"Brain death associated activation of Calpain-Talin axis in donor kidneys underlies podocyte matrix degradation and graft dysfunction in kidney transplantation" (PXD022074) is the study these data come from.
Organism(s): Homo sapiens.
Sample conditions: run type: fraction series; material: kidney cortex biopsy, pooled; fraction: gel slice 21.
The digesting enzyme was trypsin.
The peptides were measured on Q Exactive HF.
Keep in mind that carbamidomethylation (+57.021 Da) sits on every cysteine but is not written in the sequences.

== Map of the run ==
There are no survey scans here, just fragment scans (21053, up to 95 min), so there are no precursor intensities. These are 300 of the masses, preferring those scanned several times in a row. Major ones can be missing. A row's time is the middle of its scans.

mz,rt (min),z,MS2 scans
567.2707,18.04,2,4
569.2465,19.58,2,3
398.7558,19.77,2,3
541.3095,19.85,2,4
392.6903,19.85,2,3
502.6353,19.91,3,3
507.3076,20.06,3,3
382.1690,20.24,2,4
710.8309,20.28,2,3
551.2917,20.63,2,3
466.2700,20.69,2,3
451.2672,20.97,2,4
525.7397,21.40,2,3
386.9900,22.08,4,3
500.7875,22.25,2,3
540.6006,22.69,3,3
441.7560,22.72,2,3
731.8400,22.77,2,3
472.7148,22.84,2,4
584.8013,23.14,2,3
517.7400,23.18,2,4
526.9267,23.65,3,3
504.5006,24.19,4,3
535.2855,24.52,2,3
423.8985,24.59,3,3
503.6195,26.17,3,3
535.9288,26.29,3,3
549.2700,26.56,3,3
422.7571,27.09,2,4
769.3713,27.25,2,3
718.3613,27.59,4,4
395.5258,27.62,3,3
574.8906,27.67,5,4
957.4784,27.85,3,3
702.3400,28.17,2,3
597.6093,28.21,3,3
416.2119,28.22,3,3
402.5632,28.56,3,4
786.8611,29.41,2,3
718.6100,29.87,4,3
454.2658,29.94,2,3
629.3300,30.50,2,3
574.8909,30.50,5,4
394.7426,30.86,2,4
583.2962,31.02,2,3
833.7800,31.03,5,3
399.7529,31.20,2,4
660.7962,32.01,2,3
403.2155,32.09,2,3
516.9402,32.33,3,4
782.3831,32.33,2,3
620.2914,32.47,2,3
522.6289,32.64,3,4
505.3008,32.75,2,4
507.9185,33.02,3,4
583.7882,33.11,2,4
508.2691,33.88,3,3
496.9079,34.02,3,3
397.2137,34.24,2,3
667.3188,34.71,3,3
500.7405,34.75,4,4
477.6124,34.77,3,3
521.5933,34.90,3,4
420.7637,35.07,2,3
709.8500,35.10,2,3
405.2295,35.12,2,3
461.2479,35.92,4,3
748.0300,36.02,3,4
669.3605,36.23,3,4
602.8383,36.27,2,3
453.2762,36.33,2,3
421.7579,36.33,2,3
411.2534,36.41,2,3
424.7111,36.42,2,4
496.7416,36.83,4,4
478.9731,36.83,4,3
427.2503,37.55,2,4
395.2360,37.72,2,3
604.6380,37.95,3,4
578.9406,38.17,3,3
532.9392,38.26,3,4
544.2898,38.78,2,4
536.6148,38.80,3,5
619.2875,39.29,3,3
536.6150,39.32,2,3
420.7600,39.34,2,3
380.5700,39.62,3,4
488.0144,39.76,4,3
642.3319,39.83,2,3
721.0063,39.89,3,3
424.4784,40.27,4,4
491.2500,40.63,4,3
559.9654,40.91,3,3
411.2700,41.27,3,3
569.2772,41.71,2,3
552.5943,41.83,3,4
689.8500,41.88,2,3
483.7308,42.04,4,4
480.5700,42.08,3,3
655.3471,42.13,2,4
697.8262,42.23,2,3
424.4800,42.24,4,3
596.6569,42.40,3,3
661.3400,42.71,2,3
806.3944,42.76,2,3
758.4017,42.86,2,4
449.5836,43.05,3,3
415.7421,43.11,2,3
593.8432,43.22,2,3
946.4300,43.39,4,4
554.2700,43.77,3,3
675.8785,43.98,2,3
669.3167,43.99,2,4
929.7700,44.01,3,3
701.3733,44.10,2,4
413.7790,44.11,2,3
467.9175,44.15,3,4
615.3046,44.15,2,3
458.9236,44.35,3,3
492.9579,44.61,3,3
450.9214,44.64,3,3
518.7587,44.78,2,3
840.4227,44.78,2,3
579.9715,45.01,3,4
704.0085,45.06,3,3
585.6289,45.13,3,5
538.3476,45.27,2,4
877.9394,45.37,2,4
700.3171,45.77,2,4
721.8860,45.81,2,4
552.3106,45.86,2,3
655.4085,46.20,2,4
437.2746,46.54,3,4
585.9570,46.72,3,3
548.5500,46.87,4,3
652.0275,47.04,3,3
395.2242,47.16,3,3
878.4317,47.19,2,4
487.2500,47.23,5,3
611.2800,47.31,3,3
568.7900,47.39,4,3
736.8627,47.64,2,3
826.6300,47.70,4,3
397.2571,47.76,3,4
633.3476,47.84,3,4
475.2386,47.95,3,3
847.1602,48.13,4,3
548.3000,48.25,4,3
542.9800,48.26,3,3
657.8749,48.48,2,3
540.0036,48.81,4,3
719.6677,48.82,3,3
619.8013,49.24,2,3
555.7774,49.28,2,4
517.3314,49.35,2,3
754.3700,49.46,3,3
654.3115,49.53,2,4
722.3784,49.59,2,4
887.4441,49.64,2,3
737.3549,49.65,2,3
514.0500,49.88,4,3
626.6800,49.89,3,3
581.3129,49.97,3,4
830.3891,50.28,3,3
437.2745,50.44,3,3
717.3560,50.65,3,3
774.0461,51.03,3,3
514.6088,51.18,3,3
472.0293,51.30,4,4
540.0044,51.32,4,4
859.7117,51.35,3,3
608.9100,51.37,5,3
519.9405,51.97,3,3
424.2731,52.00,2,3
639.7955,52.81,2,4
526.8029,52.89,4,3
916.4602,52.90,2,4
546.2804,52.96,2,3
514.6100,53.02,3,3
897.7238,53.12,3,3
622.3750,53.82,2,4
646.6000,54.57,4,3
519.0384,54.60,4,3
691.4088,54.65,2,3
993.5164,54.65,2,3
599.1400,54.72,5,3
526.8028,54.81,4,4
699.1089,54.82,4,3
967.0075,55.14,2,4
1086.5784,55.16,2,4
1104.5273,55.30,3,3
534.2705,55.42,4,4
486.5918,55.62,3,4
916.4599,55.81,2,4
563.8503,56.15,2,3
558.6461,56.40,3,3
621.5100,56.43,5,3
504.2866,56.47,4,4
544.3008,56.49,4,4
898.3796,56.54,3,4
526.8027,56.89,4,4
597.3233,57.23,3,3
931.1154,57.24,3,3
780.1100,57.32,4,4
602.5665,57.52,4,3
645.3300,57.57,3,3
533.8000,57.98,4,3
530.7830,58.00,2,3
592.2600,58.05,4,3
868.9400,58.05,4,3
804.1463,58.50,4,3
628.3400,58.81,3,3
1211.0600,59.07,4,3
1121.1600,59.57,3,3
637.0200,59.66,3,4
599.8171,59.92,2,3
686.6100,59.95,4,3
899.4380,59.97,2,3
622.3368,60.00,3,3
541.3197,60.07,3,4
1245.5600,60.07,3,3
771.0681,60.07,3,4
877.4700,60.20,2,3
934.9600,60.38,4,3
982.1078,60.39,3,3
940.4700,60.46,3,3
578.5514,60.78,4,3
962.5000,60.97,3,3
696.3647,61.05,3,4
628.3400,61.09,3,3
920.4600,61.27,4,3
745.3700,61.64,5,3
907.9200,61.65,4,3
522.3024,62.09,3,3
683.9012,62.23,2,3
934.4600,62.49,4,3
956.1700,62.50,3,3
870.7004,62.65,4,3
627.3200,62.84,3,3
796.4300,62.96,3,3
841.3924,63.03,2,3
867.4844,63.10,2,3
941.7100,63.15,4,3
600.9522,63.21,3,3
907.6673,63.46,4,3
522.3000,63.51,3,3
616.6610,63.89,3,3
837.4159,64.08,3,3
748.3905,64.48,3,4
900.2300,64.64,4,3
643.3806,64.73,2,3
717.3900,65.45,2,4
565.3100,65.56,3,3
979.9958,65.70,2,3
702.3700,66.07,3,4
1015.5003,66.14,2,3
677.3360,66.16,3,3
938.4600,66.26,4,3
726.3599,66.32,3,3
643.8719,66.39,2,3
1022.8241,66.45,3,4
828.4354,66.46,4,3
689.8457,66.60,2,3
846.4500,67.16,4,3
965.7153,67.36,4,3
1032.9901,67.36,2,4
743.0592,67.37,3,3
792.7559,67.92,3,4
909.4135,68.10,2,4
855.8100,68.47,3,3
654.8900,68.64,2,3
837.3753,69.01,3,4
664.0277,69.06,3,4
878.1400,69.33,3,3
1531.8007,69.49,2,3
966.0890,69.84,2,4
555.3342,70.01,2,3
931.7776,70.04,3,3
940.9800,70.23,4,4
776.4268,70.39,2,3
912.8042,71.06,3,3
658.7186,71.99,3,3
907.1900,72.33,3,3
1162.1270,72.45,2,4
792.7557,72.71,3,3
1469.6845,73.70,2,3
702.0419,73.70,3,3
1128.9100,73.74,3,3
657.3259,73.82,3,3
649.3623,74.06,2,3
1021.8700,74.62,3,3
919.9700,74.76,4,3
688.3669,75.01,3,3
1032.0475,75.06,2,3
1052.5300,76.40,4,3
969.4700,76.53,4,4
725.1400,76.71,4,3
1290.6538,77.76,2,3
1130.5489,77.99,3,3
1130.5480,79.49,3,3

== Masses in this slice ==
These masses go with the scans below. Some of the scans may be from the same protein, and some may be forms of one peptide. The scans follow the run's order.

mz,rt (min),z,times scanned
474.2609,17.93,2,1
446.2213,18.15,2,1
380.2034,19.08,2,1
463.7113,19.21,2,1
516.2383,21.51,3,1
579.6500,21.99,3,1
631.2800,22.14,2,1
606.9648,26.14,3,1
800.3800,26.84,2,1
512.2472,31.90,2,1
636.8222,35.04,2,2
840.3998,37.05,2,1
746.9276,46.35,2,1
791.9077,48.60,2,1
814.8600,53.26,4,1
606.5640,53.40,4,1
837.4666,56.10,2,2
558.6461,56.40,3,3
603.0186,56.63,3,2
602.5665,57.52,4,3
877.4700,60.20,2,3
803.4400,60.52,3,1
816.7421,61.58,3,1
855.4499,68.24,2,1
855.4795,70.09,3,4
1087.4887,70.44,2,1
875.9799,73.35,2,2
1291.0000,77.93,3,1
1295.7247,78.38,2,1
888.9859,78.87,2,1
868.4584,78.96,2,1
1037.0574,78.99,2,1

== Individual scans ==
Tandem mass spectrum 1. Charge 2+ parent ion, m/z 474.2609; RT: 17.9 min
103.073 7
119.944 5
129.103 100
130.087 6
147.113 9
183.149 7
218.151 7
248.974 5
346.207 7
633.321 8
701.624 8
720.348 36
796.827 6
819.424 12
Hits: {"KVSSAEGAAK": 0.95}
From: Non-histone chromosomal protein HMG-14 (HMGN1, P05114)
Matched peaks:
103.073 7 unknown
119.944 5 unknown
129.103 100 y1-H2O
130.087 6 y1-NH3
147.113 9 y1
183.149 7 unknown
218.151 7 y2
248.974 5 unknown
346.207 7 y4
633.321 8 y7
701.624 8 unknown
720.348 36 y8
796.827 6 unknown
819.424 12 y9

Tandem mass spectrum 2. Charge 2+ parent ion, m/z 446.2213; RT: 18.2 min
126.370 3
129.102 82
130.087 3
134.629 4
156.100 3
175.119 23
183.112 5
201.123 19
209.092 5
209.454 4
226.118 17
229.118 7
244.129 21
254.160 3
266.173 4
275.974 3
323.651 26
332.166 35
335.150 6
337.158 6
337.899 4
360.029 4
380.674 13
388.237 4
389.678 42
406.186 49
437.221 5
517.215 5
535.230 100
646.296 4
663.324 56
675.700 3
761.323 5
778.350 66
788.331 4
Hits: {"IDKEACR": 0.99}
From: Coactosin-like protein (COTL1, Q14019)
Matched peaks:
126.370 3 unknown
129.102 82 unknown
130.087 3 unknown
134.629 4 unknown
156.100 3 unknown
175.119 23 y1
183.112 5 unknown
201.123 19 a2
209.092 5 unknown
209.454 4 unknown
226.118 17 unknown
229.118 7 b2
244.129 21 internal DK
254.160 3 unknown
266.173 4 unknown
275.974 3 unknown
323.651 26 y5-NH3(2+)
332.166 35 y5(2+)
335.150 6 y2
337.158 6 unknown
337.899 4 unknown
360.029 4 unknown
380.674 13 y6-H2O(2+)
388.237 4 unknown
389.678 42 y6(2+)
406.186 49 y3
437.221 5 unknown
517.215 5 y4-H2O
535.230 100 y4
646.296 4 y5-NH3
663.324 56 y5
675.700 3 unknown
761.323 5 y6-NH3
778.350 66 y6
788.331 4 unknown

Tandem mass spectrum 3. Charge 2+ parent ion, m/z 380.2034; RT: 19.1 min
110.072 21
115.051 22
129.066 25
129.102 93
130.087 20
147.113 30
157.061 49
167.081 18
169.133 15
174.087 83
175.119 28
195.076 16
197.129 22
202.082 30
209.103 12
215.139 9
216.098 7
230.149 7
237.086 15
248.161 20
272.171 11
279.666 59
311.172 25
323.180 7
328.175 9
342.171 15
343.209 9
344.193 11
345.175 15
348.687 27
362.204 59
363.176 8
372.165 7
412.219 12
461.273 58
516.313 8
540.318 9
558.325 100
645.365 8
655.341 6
Hits: {"NSPVNTK": 0.99}
From: Actin-related protein 2/3 complex subunit 5-like protein (ARPC5L, Q9BPX5)
Matched peaks:
110.072 21 unknown
115.051 22 unknown
129.066 25 unknown
129.102 93 y1-H2O
130.087 20 y1-NH3
147.113 30 y1
157.061 49 unknown
167.081 18 unknown
169.133 15 internal PV-CO
174.087 83 a2
175.119 28 unknown
195.076 16 unknown
197.129 22 internal PV
202.082 30 b2
209.103 12 unknown
215.139 9 unknown
216.098 7 internal NT
230.149 7 y2-H2O
237.086 15 unknown
248.161 20 y2
272.171 11 unknown
279.666 59 y5(2+)
311.172 25 internal PVN
323.180 7 y6(2+)
328.175 9 unknown
342.171 15 unknown
343.209 9 unknown
344.193 11 y3-H2O
345.175 15 y3-NH3
348.687 27 unknown
362.204 59 y3
363.176 8 unknown
372.165 7 unknown
412.219 12 internal PVNT
461.273 58 y4
516.313 8 unknown
540.318 9 y5-H2O
558.325 100 y5
645.365 8 unknown
655.341 6 unknown

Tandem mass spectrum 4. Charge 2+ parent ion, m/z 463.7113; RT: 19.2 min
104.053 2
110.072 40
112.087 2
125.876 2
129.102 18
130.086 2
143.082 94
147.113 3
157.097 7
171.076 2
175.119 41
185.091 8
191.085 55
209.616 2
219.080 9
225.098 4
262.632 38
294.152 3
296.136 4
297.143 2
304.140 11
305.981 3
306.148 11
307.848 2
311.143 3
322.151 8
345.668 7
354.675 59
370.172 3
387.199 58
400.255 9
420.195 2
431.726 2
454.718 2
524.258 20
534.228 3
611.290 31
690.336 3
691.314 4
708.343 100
Hits: {"SMPSHPDR": 0.99}
From: Tumor necrosis factor ligand superfamily member 13 (TNFSF13, O75888) (or a close relative)
Matched peaks:
104.053 2 Imm-M
110.072 40 Imm-H
112.087 2 Imm-R-NH3
125.876 2 unknown
129.102 18 unknown
130.086 2 unknown
143.082 94 unknown
147.113 3 unknown
157.097 7 internal PS-CO
171.076 2 unknown
175.119 41 y1
185.091 8 internal PS
191.085 55 a2
209.616 2 unknown
219.080 9 b2
225.098 4 internal SH
262.632 38 y4(2+)
294.152 3 unknown
296.136 4 unknown
297.143 2 y5-H2O(2+)
304.140 11 internal PSH-H2O
305.981 3 unknown
306.148 11 y5(2+)
307.848 2 unknown
311.143 3 unknown
322.151 8 internal PSH
345.668 7 y6-H2O(2+)
354.675 59 y6(2+)
370.172 3 y3-NH3
387.199 58 y3
400.255 9 unknown
420.195 2 y7(2+)
431.726 2 unknown
454.718 2 unknown
524.258 20 y4
534.228 3 internal PSHPD
611.290 31 y5
690.336 3 y6-H2O
691.314 4 y6-NH3
708.343 100 y6

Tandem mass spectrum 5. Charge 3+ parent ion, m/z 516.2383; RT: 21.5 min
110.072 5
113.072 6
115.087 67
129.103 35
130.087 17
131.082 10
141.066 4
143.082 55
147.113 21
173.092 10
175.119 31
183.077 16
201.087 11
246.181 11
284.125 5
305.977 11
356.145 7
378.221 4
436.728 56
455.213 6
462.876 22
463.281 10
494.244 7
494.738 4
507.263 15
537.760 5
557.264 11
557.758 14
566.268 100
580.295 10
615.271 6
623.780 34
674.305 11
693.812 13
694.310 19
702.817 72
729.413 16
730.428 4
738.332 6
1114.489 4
Hits: {"AAGTDGSDFQHRER": 0.99}
From: Protein jagunal homolog 1 (JAGN1, Q8N5M9)
Matched peaks:
110.072 5 Imm-H
113.072 6 unknown
115.087 67 a2
129.103 35 unknown
130.087 17 unknown
131.082 10 unknown
141.066 4 unknown
143.082 55 b2
147.113 21 unknown
173.092 10 unknown
175.119 31 y1
183.077 16 unknown
201.087 11 unknown
246.181 11 unknown
284.125 5 unknown
305.977 11 unknown
356.145 7 unknown
378.221 4 unknown
436.728 56 y6(2+)
455.213 6 unknown
462.876 22 unknown
463.281 10 unknown
494.244 7 y7(2+)
494.738 4 unknown
507.263 15 unknown
537.760 5 y8(2+)
557.264 11 y9-H2O(2+)
557.758 14 y9-NH3(2+)
566.268 100 y9(2+)
580.295 10 y4-NH3
615.271 6 y10-NH3(2+)
623.780 34 y10(2+)
674.305 11 y11(2+)
693.812 13 y12-H2O(2+)
694.310 19 y12-NH3(2+)
702.817 72 y12(2+)
729.413 16 unknown
730.428 4 unknown
738.332 6 y13(2+)
1114.489 4 unknown

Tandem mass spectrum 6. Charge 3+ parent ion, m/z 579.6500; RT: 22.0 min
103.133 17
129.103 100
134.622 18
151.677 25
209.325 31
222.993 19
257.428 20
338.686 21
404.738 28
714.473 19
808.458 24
Hits: {"KHSAILASPNPDEKTK via the M+1 peak": 0.60, "something unlisted": 0.40}
From: Syntaxin-1A (STX1A, Q16623), if the peptide is right
Matched peaks:
103.133 17 unknown
129.103 100 y1-H2O
134.622 18 unknown
151.677 25 unknown
209.325 31 unknown
222.993 19 unknown
257.428 20 unknown
338.686 21 unknown
404.738 28 b8(2+)
714.473 19 unknown
808.458 24 b8

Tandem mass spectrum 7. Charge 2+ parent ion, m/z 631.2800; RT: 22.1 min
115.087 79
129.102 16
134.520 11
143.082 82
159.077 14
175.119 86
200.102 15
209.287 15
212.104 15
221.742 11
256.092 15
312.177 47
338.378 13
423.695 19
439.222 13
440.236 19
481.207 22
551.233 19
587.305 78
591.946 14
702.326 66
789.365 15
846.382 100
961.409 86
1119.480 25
Relative to scan 5, this peptide measures about 285.15 Da lighter. The peaks in common include that scan's b2 and y1. Moved by the same mass, divided by the ion's charge: that scan's y9(2+) to 423.70 (y7(2+) here), y10(2+) to 481.21 (y8(2+) here).
Hits: {"AAGTDGSDFQHR": 0.99}
From: Protein jagunal homolog 1 (JAGN1, Q8N5M9)
Matched peaks:
115.087 79 a2
129.102 16 unknown
134.520 11 unknown
143.082 82 b2
159.077 14 internal GT
175.119 86 y1
200.102 15 b3
209.287 15 unknown
212.104 15 unknown
221.742 11 unknown
256.092 15 unknown
312.177 47 y2
338.378 13 unknown
423.695 19 y7(2+)
439.222 13 unknown
440.236 19 y3
481.207 22 y8(2+)
551.233 19 y10-H2O(2+)
587.305 78 y4
591.946 14 unknown
702.326 66 y5
789.365 15 y6
846.382 100 y7
961.409 86 y8
1119.480 25 y10

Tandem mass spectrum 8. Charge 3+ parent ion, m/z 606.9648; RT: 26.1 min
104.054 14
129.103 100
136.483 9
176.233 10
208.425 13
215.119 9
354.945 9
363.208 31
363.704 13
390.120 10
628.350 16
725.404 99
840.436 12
Hits: {"MKEYGEQIDPSTHRK": 0.60, "something unlisted": 0.40}
From: Protein canopy homolog 2 (CNPY2, Q9Y2B0), if the peptide is right
Matched peaks:
104.054 14 Imm-M
129.103 100 y1-H2O
136.483 9 unknown
176.233 10 unknown
208.425 13 unknown
215.119 9 unknown
354.945 9 unknown
363.208 31 y6(2+)
363.704 13 unknown
390.120 10 unknown
628.350 16 y5
725.404 99 y6
840.436 12 y7

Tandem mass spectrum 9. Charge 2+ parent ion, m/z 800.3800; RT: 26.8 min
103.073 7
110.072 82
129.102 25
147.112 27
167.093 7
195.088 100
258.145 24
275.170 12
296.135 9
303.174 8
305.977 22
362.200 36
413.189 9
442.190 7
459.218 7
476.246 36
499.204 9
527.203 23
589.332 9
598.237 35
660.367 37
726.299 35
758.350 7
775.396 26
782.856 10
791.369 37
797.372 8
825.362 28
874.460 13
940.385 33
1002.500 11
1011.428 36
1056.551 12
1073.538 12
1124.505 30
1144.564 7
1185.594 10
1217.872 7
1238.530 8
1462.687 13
Hits: {"HGTCAAQVDALNSQK": 0.99}
From: Ribonuclease T2 (RNASET2, O00584)
Matched peaks:
103.073 7 unknown
110.072 82 Imm-H
129.102 25 y1-H2O
147.112 27 y1
167.093 7 a2
195.088 100 b2
258.145 24 y2-NH3
275.170 12 y2
296.135 9 b3
303.174 8 unknown
305.977 22 unknown
362.200 36 y3
413.189 9 b8(2+)
442.190 7 unknown
459.218 7 y4-NH3
476.246 36 y4
499.204 9 a5
527.203 23 b5
589.332 9 y5
598.237 35 b6
660.367 37 y6
726.299 35 b7
758.350 7 unknown
775.396 26 y7
782.856 10 unknown
791.369 37 prec-H2O(2+)
797.372 8 a8
825.362 28 b8
874.460 13 y8
940.385 33 b9
1002.500 11 unknown
1011.428 36 b10
1056.551 12 unknown
1073.538 12 y10
1124.505 30 b11
1144.564 7 unknown
1185.594 10 unknown
1217.872 7 unknown
1238.530 8 unknown
1462.687 13 y14

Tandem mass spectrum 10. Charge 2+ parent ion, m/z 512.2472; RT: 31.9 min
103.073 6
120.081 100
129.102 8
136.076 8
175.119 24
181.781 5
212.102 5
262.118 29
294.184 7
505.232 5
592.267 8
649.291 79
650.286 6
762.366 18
Hits: {"GGFLGSSQDR": 0.99}
From: a variant or close relative of Type-1 angiotensin II receptor-associated protein (AGTRAP, Q6RW13)
Matched peaks:
103.073 6 unknown
120.081 100 Imm-F
129.102 8 unknown
136.076 8 unknown
175.119 24 y1
181.781 5 unknown
212.102 5 unknown
262.118 29 b3
294.184 7 unknown
505.232 5 y4
592.267 8 y5
649.291 79 y6
650.286 6 unknown
762.366 18 y7

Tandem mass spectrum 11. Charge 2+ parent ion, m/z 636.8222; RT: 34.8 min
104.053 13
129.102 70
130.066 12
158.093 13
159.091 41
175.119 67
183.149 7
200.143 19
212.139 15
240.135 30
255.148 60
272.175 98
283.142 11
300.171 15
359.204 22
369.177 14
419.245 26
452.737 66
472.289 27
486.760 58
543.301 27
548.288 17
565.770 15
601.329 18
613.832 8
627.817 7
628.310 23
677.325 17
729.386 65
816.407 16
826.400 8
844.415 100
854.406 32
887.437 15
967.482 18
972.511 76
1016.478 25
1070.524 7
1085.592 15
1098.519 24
Hits: {"[Delta:H(2)C(2)]-VNEAREELMR": 0.85, "something unlisted": 0.15}
From: ADP-ribosylation factor 1 (ARF1, P84077) (or a close relative)
Matched peaks:
104.053 13 Imm-M
129.102 70 unknown
130.066 12 unknown
158.093 13 y1-NH3
159.091 41 unknown
175.119 67 y1
183.149 7 unknown
200.143 19 unknown
212.139 15 a2
240.135 30 b2
255.148 60 unknown
272.175 98 unknown
283.142 11 unknown
300.171 15 unknown
359.204 22 unknown
369.177 14 b3
419.245 26 y3
452.737 66 y7(2+)
472.289 27 unknown
486.760 58 unknown
543.301 27 unknown
548.288 17 y4
565.770 15 y9-NH3(2+)
601.329 18 unknown
613.832 8 unknown
627.817 7 prec-H2O(2+)
628.310 23 prec-NH3(2+)
677.325 17 y5
729.386 65 unknown
816.407 16 y6-NH3
826.400 8 unknown
844.415 100 unknown
854.406 32 b7
887.437 15 y7-NH3
967.482 18 b8
972.511 76 unknown
1016.478 25 y8-NH3
1070.524 7 a9
1085.592 15 unknown
1098.519 24 b9

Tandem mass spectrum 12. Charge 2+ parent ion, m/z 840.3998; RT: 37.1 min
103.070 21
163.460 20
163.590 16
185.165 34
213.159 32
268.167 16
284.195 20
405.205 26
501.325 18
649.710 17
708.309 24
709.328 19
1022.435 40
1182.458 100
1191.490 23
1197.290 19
Hits: {"VLATLCGQESTDTER": 0.90}
From: Mannan-binding lectin serine protease 2 (MASP2, O00187)
Matched peaks:
103.070 21 unknown
163.460 20 unknown
163.590 16 unknown
185.165 34 a2
213.159 32 b2
268.167 16 unknown
284.195 20 b3
405.205 26 y3
501.325 18 unknown
649.710 17 unknown
708.309 24 y6
709.328 19 unknown
1022.435 40 y9
1182.458 100 y10
1191.490 23 unknown
1197.290 19 unknown

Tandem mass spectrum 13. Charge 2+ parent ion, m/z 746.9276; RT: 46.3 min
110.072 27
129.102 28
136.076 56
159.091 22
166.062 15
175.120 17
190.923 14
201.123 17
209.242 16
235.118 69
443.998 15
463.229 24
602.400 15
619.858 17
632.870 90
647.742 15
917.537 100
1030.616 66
Hits: {"DLPHITVDRLVSK": 0.90}
From: Matrilysin (MMP7, P09237)
Matched peaks:
110.072 27 Imm-H
129.102 28 y1-H2O
136.076 56 unknown
159.091 22 unknown
166.062 15 unknown
175.120 17 unknown
190.923 14 unknown
201.123 17 a2
209.242 16 unknown
235.118 69 internal PH
443.998 15 unknown
463.229 24 b4
602.400 15 y5
619.858 17 unknown
632.870 90 y11(2+)
647.742 15 unknown
917.537 100 y8
1030.616 66 y9

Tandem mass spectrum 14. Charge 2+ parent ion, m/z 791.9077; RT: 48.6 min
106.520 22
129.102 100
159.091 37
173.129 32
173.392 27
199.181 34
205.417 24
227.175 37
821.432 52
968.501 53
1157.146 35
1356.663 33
Hits: {"LLDSWFTSTQEKK": 0.90}
From: Protein jagunal homolog 1 (JAGN1, Q8N5M9)
Matched peaks:
106.520 22 unknown
129.102 100 y1-H2O
159.091 37 Imm-W
173.129 32 unknown
173.392 27 unknown
199.181 34 a2
205.417 24 unknown
227.175 37 b2
821.432 52 y7
968.501 53 y8
1157.146 35 unknown
1356.663 33 y11

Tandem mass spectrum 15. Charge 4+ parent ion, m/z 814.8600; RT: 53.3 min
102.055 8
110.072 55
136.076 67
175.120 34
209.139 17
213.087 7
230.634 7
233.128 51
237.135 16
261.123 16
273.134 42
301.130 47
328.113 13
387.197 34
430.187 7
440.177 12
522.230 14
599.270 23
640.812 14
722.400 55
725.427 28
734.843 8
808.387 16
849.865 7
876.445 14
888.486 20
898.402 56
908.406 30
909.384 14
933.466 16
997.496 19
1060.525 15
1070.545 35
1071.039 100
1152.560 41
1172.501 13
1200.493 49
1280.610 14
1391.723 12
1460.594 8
Hits: unknown

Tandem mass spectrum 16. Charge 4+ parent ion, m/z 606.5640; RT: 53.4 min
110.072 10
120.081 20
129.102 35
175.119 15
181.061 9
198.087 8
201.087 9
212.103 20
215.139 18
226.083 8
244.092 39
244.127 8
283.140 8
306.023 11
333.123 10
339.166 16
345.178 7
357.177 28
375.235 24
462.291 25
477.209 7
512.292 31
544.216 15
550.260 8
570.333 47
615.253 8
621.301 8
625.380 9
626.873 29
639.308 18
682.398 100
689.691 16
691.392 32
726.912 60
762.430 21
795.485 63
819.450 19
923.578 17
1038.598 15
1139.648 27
Hits: {"QDLPNAM[Oxidation]NAAEITDKLGLHSLR": 0.99}
From: ADP-ribosylation factor 1 (ARF1, P84077) (or a close relative)
Matched peaks:
110.072 10 Imm-H
120.081 20 unknown
129.102 35 unknown
175.119 15 y1
181.061 9 unknown
198.087 8 unknown
201.087 9 internal AE
212.103 20 internal PN
215.139 18 internal IT
226.083 8 b2-H2O
244.092 39 b2
244.127 8 internal DK
283.140 8 internal PNA
306.023 11 unknown
333.123 10 internal NAM[Oxidation]
339.166 16 b3-H2O
345.178 7 internal TDK
357.177 28 b3
375.235 24 y3
462.291 25 y8(2+)
477.209 7 unknown
512.292 31 y4
544.216 15 internal PNAM[Oxidation]N
550.260 8 b5-H2O
570.333 47 y10(2+)
615.253 8 internal PNAM[Oxidation]NA
621.301 8 b6-H2O
625.380 9 y5
626.873 29 y11(2+)
639.308 18 b6
682.398 100 y6
689.691 16 y19(3+)
691.392 32 y12(2+)
726.912 60 y13(2+)
762.430 21 y14(2+)
795.485 63 y7
819.450 19 y15(2+)
923.578 17 y8
1038.598 15 y9
1139.648 27 y10

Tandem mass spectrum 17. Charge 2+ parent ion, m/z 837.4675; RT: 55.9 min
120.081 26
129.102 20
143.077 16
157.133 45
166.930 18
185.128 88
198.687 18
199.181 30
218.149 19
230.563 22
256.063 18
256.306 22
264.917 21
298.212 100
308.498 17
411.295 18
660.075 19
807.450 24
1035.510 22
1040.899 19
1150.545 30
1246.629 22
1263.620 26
Hits: {"AILILDNDGDRLFAK": 0.90}
From: Coatomer subunit zeta-1 (COPZ1, P61923)
Matched peaks:
120.081 26 Imm-F
129.102 20 y1-H2O
143.077 16 unknown
157.133 45 a2
166.930 18 unknown
185.128 88 b2
198.687 18 unknown
199.181 30 unknown
218.149 19 y2
230.563 22 unknown
256.063 18 unknown
256.306 22 unknown
264.917 21 unknown
298.212 100 b3
308.498 17 unknown
411.295 18 b4
660.075 19 unknown
807.450 24 unknown
1035.510 22 y9
1040.899 19 unknown
1150.545 30 y10
1246.629 22 unknown
1263.620 26 y11

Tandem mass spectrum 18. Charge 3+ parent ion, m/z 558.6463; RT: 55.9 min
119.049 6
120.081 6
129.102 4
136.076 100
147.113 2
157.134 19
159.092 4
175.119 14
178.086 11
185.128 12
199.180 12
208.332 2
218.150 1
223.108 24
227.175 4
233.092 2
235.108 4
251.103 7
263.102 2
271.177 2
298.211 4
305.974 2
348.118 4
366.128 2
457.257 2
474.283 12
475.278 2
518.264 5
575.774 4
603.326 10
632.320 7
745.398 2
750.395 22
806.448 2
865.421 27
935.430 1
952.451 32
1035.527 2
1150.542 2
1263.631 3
The same neutral mass as scan 17, in a different charge state and at about the same time. Shared peaks include that scan's b2, b3, y2, y9, y10 and y11.
Hits: {"AILILDNDGDRLFAK": 0.99}
From: Coatomer subunit zeta-1 (COPZ1, P61923)
Matched peaks:
119.049 6 unknown
120.081 6 Imm-F
129.102 4 y1-H2O
136.076 100 unknown
147.113 2 y1
157.134 19 a2
159.092 4 unknown
175.119 14 unknown
178.086 11 unknown
185.128 12 b2
199.180 12 unknown
208.332 2 unknown
218.150 1 y2
223.108 24 unknown
227.175 4 unknown
233.092 2 unknown
235.108 4 unknown
251.103 7 unknown
263.102 2 unknown
271.177 2 unknown
298.211 4 b3
305.974 2 unknown
348.118 4 unknown
366.128 2 unknown
457.257 2 unknown
474.283 12 unknown
475.278 2 unknown
518.264 5 y9(2+)
575.774 4 y10(2+)
603.326 10 unknown
632.320 7 y11(2+)
745.398 2 y13(2+)
750.395 22 unknown
806.448 2 y7
865.421 27 unknown
935.430 1 unknown
952.451 32 unknown
1035.527 2 y9
1150.542 2 y10
1263.631 3 y11
Likely co-fragmented peptide: YSDFEWLR (2+), giving y1 175.12, b2 251.10, b3 366.13, y3 474.28, y4 603.33, y5 750.40, y6 865.42, y7 952.45

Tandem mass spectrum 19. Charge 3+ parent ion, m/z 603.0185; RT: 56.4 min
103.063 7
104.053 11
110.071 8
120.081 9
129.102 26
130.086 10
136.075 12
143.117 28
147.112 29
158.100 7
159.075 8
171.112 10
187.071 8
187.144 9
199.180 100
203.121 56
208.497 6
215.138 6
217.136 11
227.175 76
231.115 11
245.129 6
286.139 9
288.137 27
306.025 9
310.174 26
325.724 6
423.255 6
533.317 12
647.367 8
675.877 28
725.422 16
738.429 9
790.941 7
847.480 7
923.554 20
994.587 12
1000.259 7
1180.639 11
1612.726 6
Hits: {"ILMVGLDAAGKTTILYK": 0.99}
From: ADP-ribosylation factor 1 (ARF1, P84077) (or a close relative)
Matched peaks:
103.063 7 unknown
104.053 11 Imm-M
110.071 8 unknown
120.081 9 unknown
129.102 26 y1-H2O
130.086 10 y1-NH3
136.075 12 Imm-Y
143.117 28 internal GL-CO
147.112 29 y1
158.100 7 unknown
159.075 8 internal DA-CO
171.112 10 internal GL
187.071 8 internal DA
187.144 9 internal TI-CO
199.180 100 a2
203.121 56 internal MV-CO
208.497 6 unknown
215.138 6 internal TI
217.136 11 internal LM-CO
227.175 76 b2
231.115 11 internal MV
245.129 6 internal LM
286.139 9 internal GLD
288.137 27 internal MVG
306.025 9 unknown
310.174 26 y2
325.724 6 unknown
423.255 6 y3
533.317 12 y10(2+)
647.367 8 y12(2+)
675.877 28 y13(2+)
725.422 16 y14(2+)
738.429 9 y6
790.941 7 y15(2+)
847.480 7 y16(2+)
923.554 20 y8
994.587 12 y9
1000.259 7 unknown
1180.639 11 y11
1612.726 6 unknown

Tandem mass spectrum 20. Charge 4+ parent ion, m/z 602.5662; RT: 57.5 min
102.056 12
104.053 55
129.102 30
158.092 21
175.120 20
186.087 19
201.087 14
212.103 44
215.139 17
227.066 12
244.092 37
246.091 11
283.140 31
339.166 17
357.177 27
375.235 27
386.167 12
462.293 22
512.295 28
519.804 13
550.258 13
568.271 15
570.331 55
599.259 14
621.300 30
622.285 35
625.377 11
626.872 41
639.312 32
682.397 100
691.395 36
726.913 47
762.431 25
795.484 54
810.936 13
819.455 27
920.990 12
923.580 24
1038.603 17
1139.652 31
Compared with scan 16, this peptide measures about 15.99 Da lighter. Recurring here: scan 16's y9, y10, y10(2+), y11(2+), y12(2+), y13(2+), y14(2+) and y15(2+).
Hits: {"QDLPNAMNAAEITDKLGLHSLR": 0.99}
From: ADP-ribosylation factor 1 (ARF1, P84077) (or a close relative)
Matched peaks:
102.056 12 Imm-E
104.053 55 Imm-M
129.102 30 unknown
158.092 21 y1-NH3
175.120 20 y1
186.087 19 internal NA
201.087 14 internal AE
212.103 44 internal PN
215.139 17 internal IT
227.066 12 b2-NH3
244.092 37 b2
246.091 11 internal MN
283.140 31 internal PNA
339.166 17 b3-H2O
357.177 27 b3
375.235 27 y3
386.167 12 internal NAAE
462.293 22 y8(2+)
512.295 28 y4
519.804 13 y9(2+)
550.258 13 b5-H2O
568.271 15 b5
570.331 55 y10(2+)
599.259 14 internal PNAMNA
621.300 30 b6-H2O
622.285 35 b6-NH3
625.377 11 y5
626.872 41 y11(2+)
639.312 32 b6
682.397 100 y6
691.395 36 y12(2+)
726.913 47 y13(2+)
762.431 25 y14(2+)
795.484 54 y7
810.936 13 y15-NH3(2+)
819.455 27 y15(2+)
920.990 12 unknown
923.580 24 y8
1038.603 17 y9
1139.652 31 y10

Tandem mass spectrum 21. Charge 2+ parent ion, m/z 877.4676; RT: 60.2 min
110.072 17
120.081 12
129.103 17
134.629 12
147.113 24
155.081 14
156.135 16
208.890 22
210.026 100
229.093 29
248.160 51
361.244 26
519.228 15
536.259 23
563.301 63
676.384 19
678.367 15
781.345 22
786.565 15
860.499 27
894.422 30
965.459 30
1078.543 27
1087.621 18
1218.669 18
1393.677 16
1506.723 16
Hits: {"NGGLGHMNIALLSDLTK": 0.99}
From: Thioredoxin-dependent peroxide reductase, mitochondrial (PRDX3, P30048)
Matched peaks:
110.072 17 Imm-H
120.081 12 unknown
129.103 17 y1-H2O
134.629 12 unknown
147.113 24 y1
155.081 14 unknown
156.135 16 unknown
208.890 22 unknown
210.026 100 unknown
229.093 29 b3
248.160 51 y2
361.244 26 y3
519.228 15 b6-NH3
536.259 23 b6
563.301 63 y5
676.384 19 y6
678.367 15 y12(2+)
781.345 22 b8
786.565 15 unknown
860.499 27 y8
894.422 30 b9
965.459 30 b10
1078.543 27 b11
1087.621 18 y10
1218.669 18 y11
1393.677 16 b14
1506.723 16 unknown

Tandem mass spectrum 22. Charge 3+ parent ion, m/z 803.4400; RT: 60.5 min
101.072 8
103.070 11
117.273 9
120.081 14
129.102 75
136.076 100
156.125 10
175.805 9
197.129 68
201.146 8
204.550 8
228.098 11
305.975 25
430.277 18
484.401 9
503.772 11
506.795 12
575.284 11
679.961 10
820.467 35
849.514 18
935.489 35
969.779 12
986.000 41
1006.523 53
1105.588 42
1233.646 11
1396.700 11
Hits: {"[Delta:H(2)C(2)]-LGIKPSINYYQVADFKDALAR": 0.85, "something unlisted": 0.15}
From: Ribonuclease T2 (RNASET2, O00584)
Matched peaks:
101.072 8 Imm-Q
103.070 11 unknown
117.273 9 unknown
120.081 14 Imm-F
129.102 75 unknown
136.076 100 Imm-Y
156.125 10 unknown
175.805 9 unknown
197.129 68 b2
201.146 8 unknown
204.550 8 unknown
228.098 11 unknown
305.975 25 unknown
430.277 18 y4
484.401 9 unknown
503.772 11 y9(2+)
506.795 12 b9(2+)
575.284 11 internal PSINY
679.961 10 unknown
820.467 35 y7
849.514 18 b8
935.489 35 y8
969.779 12 unknown
986.000 41 y17(2+)
1006.523 53 y9
1105.588 42 y10
1233.646 11 y11
1396.700 11 y12

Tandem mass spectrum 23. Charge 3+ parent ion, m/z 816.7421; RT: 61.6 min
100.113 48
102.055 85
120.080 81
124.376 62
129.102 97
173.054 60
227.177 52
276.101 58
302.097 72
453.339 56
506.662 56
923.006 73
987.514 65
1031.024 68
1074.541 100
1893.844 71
Hits: {"NGESSELDLQ[Deamidated]GIRIDSDISGTLK": 0.35, "N[Deamidated]GESSELDLQGIRIDSDISGTLK": 0.10, "something unlisted": 0.55}
From: Protein canopy homolog 2 (CNPY2, Q9Y2B0), if the peptide is right
Matched peaks, assuming the first:
100.113 48 unknown
102.055 85 Imm-E
120.080 81 unknown
124.376 62 unknown
129.102 97 y1-H2O
173.054 60 unknown
227.177 52 unknown
276.101 58 unknown
302.097 72 unknown
453.339 56 unknown
506.662 56 unknown
923.006 73 y17(2+)
987.514 65 y18(2+)
1031.024 68 y19(2+)
1074.541 100 y20(2+)
1893.844 71 unknown

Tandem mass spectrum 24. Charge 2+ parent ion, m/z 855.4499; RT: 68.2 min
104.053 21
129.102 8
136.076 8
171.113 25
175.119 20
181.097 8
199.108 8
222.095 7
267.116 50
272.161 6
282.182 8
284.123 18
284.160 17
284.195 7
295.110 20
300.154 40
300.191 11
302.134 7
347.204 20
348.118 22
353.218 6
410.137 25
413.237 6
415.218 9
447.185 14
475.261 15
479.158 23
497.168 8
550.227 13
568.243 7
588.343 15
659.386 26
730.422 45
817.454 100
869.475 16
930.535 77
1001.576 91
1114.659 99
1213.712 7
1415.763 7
Hits: {"MYDSVLALSAALQATR": 0.99}
From: Claudin-7 (CLDN7, O95471)
Matched peaks:
104.053 21 Imm-M
129.102 8 unknown
136.076 8 Imm-Y
171.113 25 unknown
175.119 20 y1
181.097 8 unknown
199.108 8 unknown
222.095 7 unknown
267.116 50 a2
272.161 6 internal ALS
282.182 8 internal SVL-H2O
284.123 18 internal DSV-H2O
284.160 17 unknown
284.195 7 internal VLA
295.110 20 b2
300.154 40 unknown
300.191 11 internal SVL
302.134 7 internal DSV
347.204 20 y3
348.118 22 unknown
353.218 6 unknown
410.137 25 b3
413.237 6 unknown
415.218 9 internal DSVL
447.185 14 unknown
475.261 15 y4
479.158 23 b4-H2O
497.168 8 b4
550.227 13 unknown
568.243 7 unknown
588.343 15 y5
659.386 26 y6
730.422 45 y7
817.454 100 y8
869.475 16 unknown
930.535 77 y9
1001.576 91 y10
1114.659 99 y11
1213.712 7 y12
1415.763 7 y14

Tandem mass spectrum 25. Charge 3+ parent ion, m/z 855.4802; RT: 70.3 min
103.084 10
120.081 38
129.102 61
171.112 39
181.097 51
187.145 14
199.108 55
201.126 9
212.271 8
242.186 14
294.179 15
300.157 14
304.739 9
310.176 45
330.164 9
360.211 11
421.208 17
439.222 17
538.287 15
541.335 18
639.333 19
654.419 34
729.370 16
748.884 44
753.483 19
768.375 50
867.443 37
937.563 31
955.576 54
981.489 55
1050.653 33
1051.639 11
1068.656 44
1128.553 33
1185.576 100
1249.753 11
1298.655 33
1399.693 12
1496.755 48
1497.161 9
Hits: {"LKLGEIVTTIPTIGFNVETVEYK": 0.99}
From: ADP-ribosylation factor 1 (ARF1, P84077) (or a close relative)
Matched peaks:
103.084 10 unknown
120.081 38 Imm-F
129.102 61 y1-H2O
171.112 39 internal LG
181.097 51 internal PT-H2O
187.145 14 unknown
199.108 55 internal PT
201.126 9 unknown
212.271 8 unknown
242.186 14 b2
294.179 15 unknown
300.157 14 internal LGE
304.739 9 unknown
310.176 45 y2
330.164 9 internal VET
360.211 11 unknown
421.208 17 y3-H2O
439.222 17 y3
538.287 15 y4
541.335 18 b5
639.333 19 y5
654.419 34 b6
729.370 16 unknown
748.884 44 y13(2+)
753.483 19 b7
768.375 50 y6
867.443 37 y7
937.563 31 b9-H2O
955.576 54 b9
981.489 55 y8
1050.653 33 b10-H2O
1051.639 11 b10-NH3
1068.656 44 b10
1128.553 33 y9
1185.576 100 y10
1249.753 11 b12-NH3
1298.655 33 y11
1399.693 12 y12
1496.755 48 y13
1497.161 9 unknown

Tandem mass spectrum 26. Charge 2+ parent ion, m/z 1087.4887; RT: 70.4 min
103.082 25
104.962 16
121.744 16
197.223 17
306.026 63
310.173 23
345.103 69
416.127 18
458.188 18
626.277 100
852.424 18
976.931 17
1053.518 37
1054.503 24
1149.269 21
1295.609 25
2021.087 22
Hits: {"DDNICNFLEGGSLIGGSDYK": 0.90}
From: AP-3 complex subunit sigma-2 (AP3S2, P59780) (or a close relative)
Matched peaks:
103.082 25 unknown
104.962 16 unknown
121.744 16 unknown
197.223 17 unknown
306.026 63 unknown
310.173 23 y2
345.103 69 b3
416.127 18 unknown
458.188 18 b4
626.277 100 y6
852.424 18 unknown
976.931 17 unknown
1053.518 37 y11
1054.503 24 unknown
1149.269 21 unknown
1295.609 25 unknown
2021.087 22 unknown

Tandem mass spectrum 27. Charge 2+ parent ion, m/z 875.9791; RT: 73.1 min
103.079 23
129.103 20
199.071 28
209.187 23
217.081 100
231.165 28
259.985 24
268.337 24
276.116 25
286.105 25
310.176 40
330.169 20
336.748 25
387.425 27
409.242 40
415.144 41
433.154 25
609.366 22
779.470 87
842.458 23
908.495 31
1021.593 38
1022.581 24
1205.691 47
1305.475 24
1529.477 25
Hits: {"TDSEIALLEGLTVVYK": 0.99}
From: Coatomer subunit zeta-1 (COPZ1, P61923)
Matched peaks:
103.079 23 unknown
129.103 20 y1-H2O
199.071 28 b2-H2O
209.187 23 unknown
217.081 100 b2
231.165 28 unknown
259.985 24 unknown
268.337 24 unknown
276.116 25 a3
286.105 25 b3-H2O
310.176 40 y2
330.169 20 unknown
336.748 25 unknown
387.425 27 unknown
409.242 40 y3
415.144 41 b4-H2O
433.154 25 b4
609.366 22 y5
779.470 87 y7
842.458 23 unknown
908.495 31 y8
1021.593 38 y9
1022.581 24 unknown
1205.691 47 y11
1305.475 24 unknown
1529.477 25 unknown

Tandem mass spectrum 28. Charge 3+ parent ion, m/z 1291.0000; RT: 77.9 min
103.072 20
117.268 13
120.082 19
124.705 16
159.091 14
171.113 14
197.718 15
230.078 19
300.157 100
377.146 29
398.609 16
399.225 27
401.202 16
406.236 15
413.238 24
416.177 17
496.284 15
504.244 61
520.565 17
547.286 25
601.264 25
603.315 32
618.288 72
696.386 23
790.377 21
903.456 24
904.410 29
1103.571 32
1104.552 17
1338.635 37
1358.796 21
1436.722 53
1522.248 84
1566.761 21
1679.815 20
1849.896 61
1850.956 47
Hits: {"LGEIVTTIPTIGFNVETVEYKNISFTVWDVGGQDK via the M+1 peak": 0.85, "something unlisted": 0.15}
From: ADP-ribosylation factor 1 (ARF1, P84077) (or a close relative)
Matched peaks:
103.072 20 unknown
117.268 13 unknown
120.082 19 Imm-F
124.705 16 unknown
159.091 14 Imm-W
171.113 14 b2
197.718 15 unknown
230.078 19 unknown
300.157 100 b3
377.146 29 unknown
398.609 16 unknown
399.225 27 internal GEIV
401.202 16 unknown
406.236 15 unknown
413.238 24 b4
416.177 17 unknown
496.284 15 unknown
504.244 61 y5
520.565 17 unknown
547.286 25 unknown
601.264 25 unknown
603.315 32 y6
618.288 72 unknown
696.386 23 b7-H2O
790.377 21 unknown
903.456 24 unknown
904.410 29 y8
1103.571 32 unknown
1104.552 17 y10
1338.635 37 y12
1358.796 21 unknown
1436.722 53 unknown
1522.248 84 y27(2+)
1566.761 21 unknown
1679.815 20 y30(2+)
1849.896 61 unknown
1850.956 47 unknown

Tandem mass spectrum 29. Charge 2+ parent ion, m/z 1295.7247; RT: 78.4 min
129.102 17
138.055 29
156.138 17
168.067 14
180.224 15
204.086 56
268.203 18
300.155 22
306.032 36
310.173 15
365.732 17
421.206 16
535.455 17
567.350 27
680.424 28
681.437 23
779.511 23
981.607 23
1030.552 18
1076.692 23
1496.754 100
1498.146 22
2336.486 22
Hits: {"[Delta:H(2)C(2)]-LKLGEIVTTIPTIGFNVETVEYK": 0.40, "something unlisted": 0.60}
From: ADP-ribosylation factor 1 (ARF1, P84077) (or a close relative), if the peptide is right
Matched peaks:
129.102 17 y1-H2O
138.055 29 unknown
156.138 17 unknown
168.067 14 unknown
180.224 15 unknown
204.086 56 unknown
268.203 18 b2
300.155 22 internal LGE
306.032 36 unknown
310.173 15 y2
365.732 17 unknown
421.206 16 y3-H2O
535.455 17 unknown
567.350 27 b5
680.424 28 b6
681.437 23 unknown
779.511 23 b7
981.607 23 b9
1030.552 18 unknown
1076.692 23 b10-H2O
1496.754 100 y13
1498.146 22 unknown
2336.486 22 unknown

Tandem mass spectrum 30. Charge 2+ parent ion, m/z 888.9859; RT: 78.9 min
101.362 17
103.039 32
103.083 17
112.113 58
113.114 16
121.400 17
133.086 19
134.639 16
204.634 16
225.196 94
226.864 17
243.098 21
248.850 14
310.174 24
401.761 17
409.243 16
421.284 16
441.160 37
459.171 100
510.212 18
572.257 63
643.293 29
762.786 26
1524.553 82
Hits: {"[Delta:H(2)C(2)]-TDSEIALLEGLTVVYK": 0.40, "something unlisted": 0.60}
From: Coatomer subunit zeta-1 (COPZ1, P61923), if the peptide is right
Matched peaks:
101.362 17 unknown
103.039 32 unknown
103.083 17 unknown
112.113 58 unknown
113.114 16 unknown
121.400 17 unknown
133.086 19 unknown
134.639 16 unknown
204.634 16 unknown
225.196 94 unknown
226.864 17 unknown
243.098 21 b2
248.850 14 unknown
310.174 24 y2
401.761 17 unknown
409.243 16 y3
421.284 16 unknown
441.160 37 b4-H2O
459.171 100 b4
510.212 18 unknown
572.257 63 b5
643.293 29 b6
762.786 26 unknown
1524.553 82 unknown

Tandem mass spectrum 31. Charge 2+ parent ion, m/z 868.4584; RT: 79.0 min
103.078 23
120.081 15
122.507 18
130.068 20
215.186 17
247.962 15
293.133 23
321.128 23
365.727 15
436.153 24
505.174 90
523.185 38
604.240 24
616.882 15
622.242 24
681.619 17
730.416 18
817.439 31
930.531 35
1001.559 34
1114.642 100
Compared with scan 24, the neutral mass is about 26.02 Da heavier. Recurring here: that scan's y7, y8, y9, y10 and y11. Moved by the same mass: that scan's b2 to 321.13, b3 to 436.15, b4 to 523.19.
Hits: {"[Delta:H(2)C(2)]-MYDSVLALSAALQATR": 0.90}
From: Claudin-7 (CLDN7, O95471)
Matched peaks:
103.078 23 unknown
120.081 15 unknown
122.507 18 unknown
130.068 20 a1
215.186 17 unknown
247.962 15 unknown
293.133 23 a2
321.128 23 b2
365.727 15 unknown
436.153 24 b3
505.174 90 b4-H2O
523.185 38 b4
604.240 24 b5-H2O
616.882 15 unknown
622.242 24 b5
681.619 17 unknown
730.416 18 y7
817.439 31 y8
930.531 35 y9
1001.559 34 y10
1114.642 100 y11

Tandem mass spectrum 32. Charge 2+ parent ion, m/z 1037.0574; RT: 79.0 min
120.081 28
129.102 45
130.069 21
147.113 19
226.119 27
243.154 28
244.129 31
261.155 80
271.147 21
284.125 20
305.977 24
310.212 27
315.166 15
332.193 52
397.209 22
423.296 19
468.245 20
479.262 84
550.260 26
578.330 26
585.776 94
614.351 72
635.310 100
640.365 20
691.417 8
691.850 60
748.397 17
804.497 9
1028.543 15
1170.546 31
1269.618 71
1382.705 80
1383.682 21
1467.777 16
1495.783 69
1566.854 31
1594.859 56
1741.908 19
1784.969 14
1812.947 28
Hits: {"[Delta:H(2)C(2)]-MLAEDELRDAVLLVFANK": 0.50, "something unlisted": 0.50}
From: ADP-ribosylation factor 1 (ARF1, P84077) (or a close relative), if the peptide is right
Matched peaks:
120.081 28 Imm-F
129.102 45 y1-H2O
130.069 21 a1
147.113 19 y1
226.119 27 unknown
243.154 28 a2
244.129 31 y2-NH3
261.155 80 y2
271.147 21 b2
284.125 20 unknown
305.977 24 unknown
310.212 27 unknown
315.166 15 y3-NH3
332.193 52 y3
397.209 22 unknown
423.296 19 unknown
468.245 20 unknown
479.262 84 y4
550.260 26 b9(2+)
578.330 26 y5
585.776 94 b10(2+)
614.351 72 unknown
635.310 100 b11(2+)
640.365 20 unknown
691.417 8 y6
691.850 60 b12(2+)
748.397 17 b13(2+)
804.497 9 y7
1028.543 15 prec-NH3(2+)
1170.546 31 b10
1269.618 71 b11
1382.705 80 b12
1383.682 21 unknown
1467.777 16 unknown
1495.783 69 b13
1566.854 31 a14
1594.859 56 b14
1741.908 19 b15
1784.969 14 y16-H2O
1812.947 28 b16

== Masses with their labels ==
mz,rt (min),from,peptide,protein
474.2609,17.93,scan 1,KVSSAEGAAK,HMGN1
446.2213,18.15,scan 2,IDKEACR,COTL1
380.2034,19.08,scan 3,NSPVNTK,ARPC5L
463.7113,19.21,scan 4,SMPSHPDR,TNFSF13 (or a close relative)
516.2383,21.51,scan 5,AAGTDGSDFQHRER,JAGN1
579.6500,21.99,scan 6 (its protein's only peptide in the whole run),KHSAILASPNPDEKTK via the M+1 peak (uncertain),"STX1A, if the peptide is right (rests on one peptide)"
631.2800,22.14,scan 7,AAGTDGSDFQHR,JAGN1
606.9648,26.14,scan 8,MKEYGEQIDPSTHRK (uncertain),"CNPY2, if the peptide is right"
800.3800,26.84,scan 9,HGTCAAQVDALNSQK,RNASET2
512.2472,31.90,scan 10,GGFLGSSQDR,a variant or close relative of AGTRAP
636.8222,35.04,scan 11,[Delta:H(2)C(2)]-VNEAREELMR,ARF1 (or a close relative)
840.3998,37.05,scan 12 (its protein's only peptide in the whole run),VLATLCGQESTDTER,MASP2 (rests on one peptide)
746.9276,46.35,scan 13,DLPHITVDRLVSK,MMP7
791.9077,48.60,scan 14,LLDSWFTSTQEKK,JAGN1
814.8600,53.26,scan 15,unlabelled,-
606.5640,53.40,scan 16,QDLPNAM[Oxidation]NAAEITDKLGLHSLR,ARF1 (or a close relative)
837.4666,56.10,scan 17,AILILDNDGDRLFAK,COPZ1
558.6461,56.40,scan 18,AILILDNDGDRLFAK,COPZ1
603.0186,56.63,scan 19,ILMVGLDAAGKTTILYK,ARF1 (or a close relative)
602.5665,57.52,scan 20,QDLPNAMNAAEITDKLGLHSLR,ARF1 (or a close relative)
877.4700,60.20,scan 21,NGGLGHMNIALLSDLTK,PRDX3
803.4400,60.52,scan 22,[Delta:H(2)C(2)]-LGIKPSINYYQVADFKDALAR,RNASET2
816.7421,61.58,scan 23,NGESSELDLQ[Deamidated]GIRIDSDISGTLK (only a guess),"CNPY2, if the peptide is right"
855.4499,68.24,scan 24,MYDSVLALSAALQATR,CLDN7
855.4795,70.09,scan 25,LKLGEIVTTIPTIGFNVETVEYK,ARF1 (or a close relative)
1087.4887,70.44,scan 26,DDNICNFLEGGSLIGGSDYK,AP3S2 (or a close relative)
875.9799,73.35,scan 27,TDSEIALLEGLTVVYK,COPZ1
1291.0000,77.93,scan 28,LGEIVTTIPTIGFNVETVEYKNISFTVWDVGGQDK via the M+1 peak,ARF1 (or a close relative)
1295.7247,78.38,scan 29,[Delta:H(2)C(2)]-LKLGEIVTTIPTIGFNVETVEYK (only a guess),"ARF1 (or a close relative), if the peptide is right"
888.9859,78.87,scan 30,[Delta:H(2)C(2)]-TDSEIALLEGLTVVYK (only a guess),"COPZ1, if the peptide is right"
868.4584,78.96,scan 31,[Delta:H(2)C(2)]-MYDSVLALSAALQATR,CLDN7
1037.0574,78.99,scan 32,[Delta:H(2)C(2)]-MLAEDELRDAVLLVFANK (uncertain),"ARF1 (or a close relative), if the peptide is right"

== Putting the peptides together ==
- Scans 5, 7 and 14: 3 peptides of Protein jagunal homolog 1 (JAGN1, Q8N5M9). These scans cover residues 9-22 and 169-181 of its 183 residues.
- Scans 9 and 22: 2 peptides of Ribonuclease T2 (RNASET2, O00584). These scans cover residues 118-132 and 154-174 of its 256 residues.
- Scans 11, 16, 19, 20, 25 and 28: 5 peptides of ADP-ribosylation factor 1 (ARF1, P84077). These scans cover residues 20-73, 100-109 and 128-149 of its 181 residues. Each could also come from a close relative. Scans 29 and 32 may belong here too.
- Scans 17, 18 and 27: 2 peptides of Coatomer subunit zeta-1 (COPZ1, P61923). These scans cover residues 15-29 and 55-70 of its 177 residues. Scan 30 may belong here too.